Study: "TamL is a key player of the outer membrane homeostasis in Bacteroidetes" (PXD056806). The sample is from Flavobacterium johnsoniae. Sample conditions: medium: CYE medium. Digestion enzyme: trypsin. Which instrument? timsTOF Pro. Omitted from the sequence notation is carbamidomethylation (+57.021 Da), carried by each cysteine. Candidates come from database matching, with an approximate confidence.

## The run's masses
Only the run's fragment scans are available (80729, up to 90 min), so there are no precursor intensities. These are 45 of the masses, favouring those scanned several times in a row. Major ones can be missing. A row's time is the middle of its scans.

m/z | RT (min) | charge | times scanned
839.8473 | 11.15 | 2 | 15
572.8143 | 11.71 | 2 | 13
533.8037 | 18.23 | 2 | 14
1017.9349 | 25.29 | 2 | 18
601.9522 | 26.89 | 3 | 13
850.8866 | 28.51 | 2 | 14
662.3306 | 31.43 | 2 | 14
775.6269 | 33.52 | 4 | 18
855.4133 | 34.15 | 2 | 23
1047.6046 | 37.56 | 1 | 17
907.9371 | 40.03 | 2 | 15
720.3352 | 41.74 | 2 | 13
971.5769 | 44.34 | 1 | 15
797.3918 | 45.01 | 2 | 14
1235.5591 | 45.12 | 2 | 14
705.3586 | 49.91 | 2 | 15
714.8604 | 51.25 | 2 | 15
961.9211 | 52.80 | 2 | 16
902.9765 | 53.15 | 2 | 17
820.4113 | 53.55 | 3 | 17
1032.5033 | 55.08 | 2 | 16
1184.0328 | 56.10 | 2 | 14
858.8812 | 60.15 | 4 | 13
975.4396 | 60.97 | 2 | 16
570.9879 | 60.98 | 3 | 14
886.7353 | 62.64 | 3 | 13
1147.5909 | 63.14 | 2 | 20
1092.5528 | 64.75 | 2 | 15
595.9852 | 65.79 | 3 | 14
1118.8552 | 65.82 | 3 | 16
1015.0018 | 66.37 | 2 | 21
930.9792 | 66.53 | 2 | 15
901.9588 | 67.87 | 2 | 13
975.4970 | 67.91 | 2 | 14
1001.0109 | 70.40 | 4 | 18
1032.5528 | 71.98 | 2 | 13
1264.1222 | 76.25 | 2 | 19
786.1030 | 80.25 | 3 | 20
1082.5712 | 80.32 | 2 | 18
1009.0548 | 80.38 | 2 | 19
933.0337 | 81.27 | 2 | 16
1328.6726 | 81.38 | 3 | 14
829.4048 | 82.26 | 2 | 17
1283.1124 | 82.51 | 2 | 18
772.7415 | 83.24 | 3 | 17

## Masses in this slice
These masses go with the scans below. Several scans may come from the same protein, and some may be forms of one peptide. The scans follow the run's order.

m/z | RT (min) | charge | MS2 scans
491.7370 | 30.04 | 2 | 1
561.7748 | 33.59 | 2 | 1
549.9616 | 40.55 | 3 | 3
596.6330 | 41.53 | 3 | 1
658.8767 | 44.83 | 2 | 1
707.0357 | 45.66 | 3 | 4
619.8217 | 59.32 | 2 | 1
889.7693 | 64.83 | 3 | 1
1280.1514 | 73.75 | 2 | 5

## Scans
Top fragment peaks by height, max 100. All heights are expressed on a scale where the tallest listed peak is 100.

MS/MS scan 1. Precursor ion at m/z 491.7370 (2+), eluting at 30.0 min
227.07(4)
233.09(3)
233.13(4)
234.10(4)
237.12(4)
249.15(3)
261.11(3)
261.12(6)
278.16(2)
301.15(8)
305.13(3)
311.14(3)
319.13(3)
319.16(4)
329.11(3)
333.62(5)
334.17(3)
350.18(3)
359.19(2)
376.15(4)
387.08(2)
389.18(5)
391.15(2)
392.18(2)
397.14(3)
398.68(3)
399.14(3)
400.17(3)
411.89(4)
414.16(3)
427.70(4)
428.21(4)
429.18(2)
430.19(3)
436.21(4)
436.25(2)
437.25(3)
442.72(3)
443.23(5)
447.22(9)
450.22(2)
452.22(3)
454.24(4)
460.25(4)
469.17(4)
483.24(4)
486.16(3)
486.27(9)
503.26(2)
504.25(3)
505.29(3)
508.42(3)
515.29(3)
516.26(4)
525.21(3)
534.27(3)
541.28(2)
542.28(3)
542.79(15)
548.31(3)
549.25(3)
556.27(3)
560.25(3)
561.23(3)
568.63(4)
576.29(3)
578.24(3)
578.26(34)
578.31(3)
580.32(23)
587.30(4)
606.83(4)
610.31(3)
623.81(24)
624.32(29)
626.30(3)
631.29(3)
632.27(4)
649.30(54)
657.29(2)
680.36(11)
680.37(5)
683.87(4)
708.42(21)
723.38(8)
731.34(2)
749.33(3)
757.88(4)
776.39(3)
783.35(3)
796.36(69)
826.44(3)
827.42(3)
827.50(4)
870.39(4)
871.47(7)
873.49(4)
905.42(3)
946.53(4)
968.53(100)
Annotation:
| m/z | ion |
|---|---|
| 301.15 | y3-H2O |
| 319.16 | y3 |
| 334.17 | b3 |
| 398.68 | y7++ |
| 430.19 | y4-NH3 |
| 447.22 | y4 |
| 560.25 | y5-H2O |
| 561.23 | y5-NH3 |
| 578.26 | y5 |
| 631.29 | y6-H2O |
| 632.27 | y6-NH3 |
| 649.30 | y6 |
| 796.36 | y7 |
Leading candidate: SVFAMQDGK (99%)
From: DUF4197 domain-containing protein (SAMN05444388_10568, A0A1M5NN67)

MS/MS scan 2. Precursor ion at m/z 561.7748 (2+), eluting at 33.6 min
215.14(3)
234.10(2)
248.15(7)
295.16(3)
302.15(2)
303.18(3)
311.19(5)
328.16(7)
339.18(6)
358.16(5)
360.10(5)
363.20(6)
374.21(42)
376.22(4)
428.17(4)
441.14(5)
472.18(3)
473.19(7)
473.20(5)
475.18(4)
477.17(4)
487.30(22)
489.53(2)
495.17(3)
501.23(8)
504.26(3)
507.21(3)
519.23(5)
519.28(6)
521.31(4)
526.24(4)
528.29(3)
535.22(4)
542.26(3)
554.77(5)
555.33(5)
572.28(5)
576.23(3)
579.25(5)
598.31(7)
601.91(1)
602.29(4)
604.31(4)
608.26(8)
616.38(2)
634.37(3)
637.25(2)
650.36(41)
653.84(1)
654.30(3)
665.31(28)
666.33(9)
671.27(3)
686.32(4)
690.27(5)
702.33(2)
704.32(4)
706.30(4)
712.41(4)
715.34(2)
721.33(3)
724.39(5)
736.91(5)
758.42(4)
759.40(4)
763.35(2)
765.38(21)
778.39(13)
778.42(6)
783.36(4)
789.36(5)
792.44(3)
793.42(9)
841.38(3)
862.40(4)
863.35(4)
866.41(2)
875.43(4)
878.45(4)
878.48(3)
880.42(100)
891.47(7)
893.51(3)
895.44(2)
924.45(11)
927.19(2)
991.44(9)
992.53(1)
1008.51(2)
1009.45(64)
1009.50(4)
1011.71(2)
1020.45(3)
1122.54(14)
Annotation:
| m/z | ion |
|---|---|
| 215.14 | a2 |
| 303.18 | y3 |
| 358.16 | b3 |
| 374.21 | y4 |
| 473.19 | b4 |
| 487.30 | y5 |
| 650.36 | y6 |
| 765.38 | y7 |
| 862.40 | y8-H2O |
| 880.42 | y8 |
| 991.44 | y9-H2O |
| 1009.45 | y9 |
Leading candidate: IEDDYLAAGR (99%)
From: Hypothetical lipoprotein (Fjoh_0050, A5FNX9)

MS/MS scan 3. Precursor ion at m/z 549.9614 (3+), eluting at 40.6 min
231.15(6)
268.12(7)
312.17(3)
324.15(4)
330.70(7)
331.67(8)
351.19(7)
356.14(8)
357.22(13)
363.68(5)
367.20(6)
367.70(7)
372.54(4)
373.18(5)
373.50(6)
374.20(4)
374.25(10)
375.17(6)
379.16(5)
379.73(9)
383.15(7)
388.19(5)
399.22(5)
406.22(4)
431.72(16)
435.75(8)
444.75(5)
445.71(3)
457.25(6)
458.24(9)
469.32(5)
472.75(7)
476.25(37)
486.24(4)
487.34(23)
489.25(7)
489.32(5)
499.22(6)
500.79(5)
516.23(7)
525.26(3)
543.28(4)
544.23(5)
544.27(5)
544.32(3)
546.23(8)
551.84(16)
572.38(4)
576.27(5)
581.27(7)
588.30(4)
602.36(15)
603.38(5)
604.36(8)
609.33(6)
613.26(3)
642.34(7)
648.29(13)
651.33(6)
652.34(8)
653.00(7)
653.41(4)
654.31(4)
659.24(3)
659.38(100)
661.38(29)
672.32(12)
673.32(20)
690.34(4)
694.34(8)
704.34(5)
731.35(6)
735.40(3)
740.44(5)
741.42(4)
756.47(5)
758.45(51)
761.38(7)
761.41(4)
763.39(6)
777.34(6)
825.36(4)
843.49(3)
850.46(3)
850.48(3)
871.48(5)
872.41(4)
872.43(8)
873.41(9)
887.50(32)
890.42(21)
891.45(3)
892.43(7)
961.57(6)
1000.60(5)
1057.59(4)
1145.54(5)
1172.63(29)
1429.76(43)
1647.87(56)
Annotation: no assignments
Leading candidate: not identified

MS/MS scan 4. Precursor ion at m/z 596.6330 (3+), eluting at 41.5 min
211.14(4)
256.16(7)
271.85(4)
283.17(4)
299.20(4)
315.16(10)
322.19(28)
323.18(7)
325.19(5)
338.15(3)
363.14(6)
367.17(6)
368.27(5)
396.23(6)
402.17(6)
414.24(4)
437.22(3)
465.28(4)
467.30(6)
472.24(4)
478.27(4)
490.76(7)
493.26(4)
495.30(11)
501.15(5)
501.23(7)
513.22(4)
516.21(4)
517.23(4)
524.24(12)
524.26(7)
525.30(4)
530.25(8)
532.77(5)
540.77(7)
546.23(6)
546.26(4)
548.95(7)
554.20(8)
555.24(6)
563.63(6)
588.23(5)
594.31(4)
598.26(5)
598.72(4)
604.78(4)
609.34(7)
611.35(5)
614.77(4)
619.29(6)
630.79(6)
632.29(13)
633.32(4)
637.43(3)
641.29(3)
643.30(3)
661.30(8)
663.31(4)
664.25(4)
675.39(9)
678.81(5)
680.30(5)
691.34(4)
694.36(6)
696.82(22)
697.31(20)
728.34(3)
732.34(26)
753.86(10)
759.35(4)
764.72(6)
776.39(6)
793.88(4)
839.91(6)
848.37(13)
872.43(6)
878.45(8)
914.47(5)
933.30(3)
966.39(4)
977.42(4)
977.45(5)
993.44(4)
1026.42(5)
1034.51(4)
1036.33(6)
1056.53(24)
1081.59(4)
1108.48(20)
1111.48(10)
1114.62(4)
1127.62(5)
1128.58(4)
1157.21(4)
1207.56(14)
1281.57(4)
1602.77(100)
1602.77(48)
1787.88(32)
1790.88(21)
Annotation:
| m/z | ion |
|---|---|
| 322.19 | y2 |
| 325.19 | internal PIN |
| 437.22 | y3 |
| 524.24 | y4 |
| 546.23 | y9-NH3++ |
| 609.34 | internal PINAVN |
| 630.79 | y11-H2O++ |
| 643.30 | y5-H2O |
| 661.30 | y5 |
| 696.82 | y12++ |
| 732.34 | y6 |
| 977.42 | y8-NH3 |
| 1056.53 | b10 |
| 1108.48 | y9 |
| 1207.56 | y10 |
| 1602.77 | y14 |
| 1787.88 | p |
Leading candidate: GKPINAVNFDAHSDFR (99%)
From: Formiminoglutamase (SAMN05444388_10242, A0A1M5ICE9)

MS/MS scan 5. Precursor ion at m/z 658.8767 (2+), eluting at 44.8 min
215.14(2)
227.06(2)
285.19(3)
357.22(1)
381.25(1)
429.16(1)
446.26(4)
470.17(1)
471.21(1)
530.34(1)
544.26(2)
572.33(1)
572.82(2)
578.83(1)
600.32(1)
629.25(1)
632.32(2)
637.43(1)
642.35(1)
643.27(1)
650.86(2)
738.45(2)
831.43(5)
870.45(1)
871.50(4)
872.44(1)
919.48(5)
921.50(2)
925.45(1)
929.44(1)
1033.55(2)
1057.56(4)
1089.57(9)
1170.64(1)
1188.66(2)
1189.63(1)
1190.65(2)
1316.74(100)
Annotation:
| m/z | ion |
|---|---|
| 285.19 | b3 |
| 381.25 | b4-NH3 |
| 446.26 | y4 |
| 544.26 | y5-NH3 |
| 632.32 | y6 |
| 738.45 | b8-H2O |
| 871.50 | b9 |
| 919.48 | y9 |
| 1057.56 | b11 |
| 1089.57 | y11 |
| 1170.64 | b12 |
| 1188.66 | y12 |
| 1316.74 | p |
Leading candidate: KVGLSSLADEGIK (99%)
From: DUF4197 domain-containing protein (SAMN05444388_10568, A0A1M5NN67)

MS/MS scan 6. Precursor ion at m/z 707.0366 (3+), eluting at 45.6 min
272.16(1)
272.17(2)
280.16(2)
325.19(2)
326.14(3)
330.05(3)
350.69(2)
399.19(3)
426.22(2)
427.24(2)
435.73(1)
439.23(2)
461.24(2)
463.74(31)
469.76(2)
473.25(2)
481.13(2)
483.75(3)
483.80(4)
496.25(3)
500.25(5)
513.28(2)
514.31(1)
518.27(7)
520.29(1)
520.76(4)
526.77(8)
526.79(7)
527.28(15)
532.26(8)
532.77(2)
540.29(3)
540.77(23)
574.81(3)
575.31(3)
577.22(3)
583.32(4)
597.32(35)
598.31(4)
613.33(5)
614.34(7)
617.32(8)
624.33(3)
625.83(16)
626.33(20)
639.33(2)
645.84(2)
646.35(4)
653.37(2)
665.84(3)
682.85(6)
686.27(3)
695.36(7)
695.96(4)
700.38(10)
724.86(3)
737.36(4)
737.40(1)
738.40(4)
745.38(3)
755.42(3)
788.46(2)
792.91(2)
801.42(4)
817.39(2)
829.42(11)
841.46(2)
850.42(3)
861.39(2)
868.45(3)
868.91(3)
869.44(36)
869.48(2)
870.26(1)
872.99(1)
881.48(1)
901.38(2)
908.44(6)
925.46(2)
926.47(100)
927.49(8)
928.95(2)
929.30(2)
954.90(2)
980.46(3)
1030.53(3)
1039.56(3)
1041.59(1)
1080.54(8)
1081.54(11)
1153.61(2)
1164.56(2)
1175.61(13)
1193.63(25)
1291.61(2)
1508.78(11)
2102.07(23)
Annotation:
| m/z | ion |
|---|---|
| 272.17 | y2 |
| 325.19 | internal PNL |
| 326.14 | internal NPN |
| 350.69 | y6++ |
| 426.22 | b8-H2O++ |
| 463.74 | y8++ |
| 483.75 | b9++ |
| 500.25 | y4 |
| 520.29 | y9++ |
| 532.26 | b10-NH3++ |
| 540.77 | b10++ |
| 597.32 | b11++ |
| 613.33 | y5 |
| 617.32 | y11-NH3++ |
| 625.83 | y11++ |
| 626.33 | y11++ iso1 |
| 645.84 | b12++ |
| 682.85 | y12++ |
| 700.38 | y6 |
| 724.86 | y13-NH3++ |
| 737.40 | b7-H2O |
| 745.38 | b14-NH3++ |
| 801.42 | b15-H2O++ |
| 829.42 | y7 |
| 869.44 | b8 |
| 908.44 | y8-H2O |
| 926.47 | y8 |
| 1039.56 | y9 |
| 1080.54 | b10 |
| 1081.54 | b10 iso1 |
| 1153.61 | y10 |
| 1175.61 | b11-H2O |
| 1193.63 | b11 |
Leading candidate: RPTGELTNPNLPESINNPR (99%)
From: Hypothetical lipoprotein (Fjoh_0050, A5FNX9)

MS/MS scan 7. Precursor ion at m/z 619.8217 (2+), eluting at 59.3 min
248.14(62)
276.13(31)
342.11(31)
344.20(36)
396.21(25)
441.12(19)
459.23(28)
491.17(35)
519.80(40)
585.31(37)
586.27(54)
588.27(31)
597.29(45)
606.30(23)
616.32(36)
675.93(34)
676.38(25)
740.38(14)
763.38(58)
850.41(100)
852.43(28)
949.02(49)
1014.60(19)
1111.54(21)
Annotation:
| m/z | ion |
|---|---|
| 248.14 | a2 |
| 276.13 | b2 |
| 459.23 | b4-NH3 |
| 606.30 | b5-NH3 |
| 616.32 | y5 |
| 763.38 | y6 |
| 850.41 | y7 |
Leading candidate: QFISFFGQHK (90%)
From: Formiminoglutamase (SAMN05444388_10242, A0A1M5ICE9)

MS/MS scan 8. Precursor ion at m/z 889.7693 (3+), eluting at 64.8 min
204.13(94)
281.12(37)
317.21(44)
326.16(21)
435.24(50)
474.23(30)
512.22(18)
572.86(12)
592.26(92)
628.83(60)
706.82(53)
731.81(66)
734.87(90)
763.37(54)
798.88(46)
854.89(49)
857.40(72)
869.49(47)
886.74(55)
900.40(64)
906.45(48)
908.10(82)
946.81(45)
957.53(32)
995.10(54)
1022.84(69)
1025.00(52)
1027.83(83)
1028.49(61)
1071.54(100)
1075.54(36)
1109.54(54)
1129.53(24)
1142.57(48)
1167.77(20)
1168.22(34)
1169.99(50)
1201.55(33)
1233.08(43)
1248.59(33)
Annotation:
| m/z | ion |
|---|---|
| 317.21 | y3 |
| 435.24 | y8++ |
| 592.26 | b11-NH3++ |
| 706.82 | b13++ |
| 763.37 | b14++ |
| 798.88 | b15++ |
| 869.49 | y8 |
| 1071.54 | y10 |
| 1129.53 | b10 |
| 1142.57 | y11 |
| 1233.08 | y23-NH3++ |
Leading candidate: NAAYLHICEGAPDLADSPNNNLIGK (90%)
From: Formiminoglutamase (SAMN05444388_10242, A0A1M5ICE9)

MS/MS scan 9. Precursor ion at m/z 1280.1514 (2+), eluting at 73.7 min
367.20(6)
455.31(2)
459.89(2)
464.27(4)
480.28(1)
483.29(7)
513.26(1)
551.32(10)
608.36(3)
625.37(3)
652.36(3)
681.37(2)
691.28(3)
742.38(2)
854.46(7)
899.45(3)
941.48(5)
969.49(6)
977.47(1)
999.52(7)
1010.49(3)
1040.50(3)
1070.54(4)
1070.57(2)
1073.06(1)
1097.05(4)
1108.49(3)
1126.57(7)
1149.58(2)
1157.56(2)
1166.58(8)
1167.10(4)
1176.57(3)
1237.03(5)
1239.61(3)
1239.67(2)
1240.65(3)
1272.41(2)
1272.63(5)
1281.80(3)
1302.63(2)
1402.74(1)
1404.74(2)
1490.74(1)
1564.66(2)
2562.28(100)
Annotation:
| m/z | ion |
|---|---|
| 367.20 | y3 |
| 480.28 | y4 |
| 551.32 | y5 |
| 625.37 | b6 |
| 652.36 | y6 |
| 854.46 | y8 |
| 941.48 | y9 |
| 969.49 | b10 |
| 1070.54 | b11 |
| 1126.57 | y11 |
| 1157.56 | b12 |
| 1166.58 | y23++ |
| 1239.67 | y12 |
| 1302.63 | b13-H2O |
| 1402.74 | y13 |
Leading candidate: NILLGNDSAATSYLQGSTTTALYGK (98%)
From: DUF4197 domain-containing protein (SAMN05444388_10568, A0A1M5NN67)

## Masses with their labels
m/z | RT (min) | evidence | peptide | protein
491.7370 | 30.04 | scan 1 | SVFAMQDGK | DUF4197 domain-containing protein (A0A1M5NN67)
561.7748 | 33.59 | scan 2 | IEDDYLAAGR | Hypothetical lipoprotein (A5FNX9)
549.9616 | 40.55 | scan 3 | unknown | -
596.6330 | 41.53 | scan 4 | GKPINAVNFDAHSDFR | Formiminoglutamase (A0A1M5ICE9)
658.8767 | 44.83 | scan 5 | KVGLSSLADEGIK | DUF4197 domain-containing protein (A0A1M5NN67)
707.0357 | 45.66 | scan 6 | RPTGELTNPNLPESINNPR | Hypothetical lipoprotein (A5FNX9)
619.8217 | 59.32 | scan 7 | QFISFFGQHK | Formiminoglutamase (A0A1M5ICE9)
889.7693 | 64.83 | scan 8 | NAAYLHICEGAPDLADSPNNNLIGK | Formiminoglutamase (A0A1M5ICE9)
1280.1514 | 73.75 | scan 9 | NILLGNDSAATSYLQGSTTTALYGK | DUF4197 domain-containing protein (A0A1M5NN67)

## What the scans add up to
- Scans 1, 5 and 9: 3 peptides of DUF4197 domain-containing protein (SAMN05444388_10568, A0A1M5NN67). These scans cover residues 89-101, 132-156 and 231-239 of its 239 residues.
- Scans 2 and 6: 2 peptides of Hypothetical lipoprotein (Fjoh_0050, A5FNX9). These scans cover residues 344-362 and 365-374 of its 388 residues.
- Scans 4, 7 and 8: 3 peptides of Formiminoglutamase (SAMN05444388_10242, A0A1M5ICE9). These scans cover residues 170-185 and 294-328 of its 348 residues.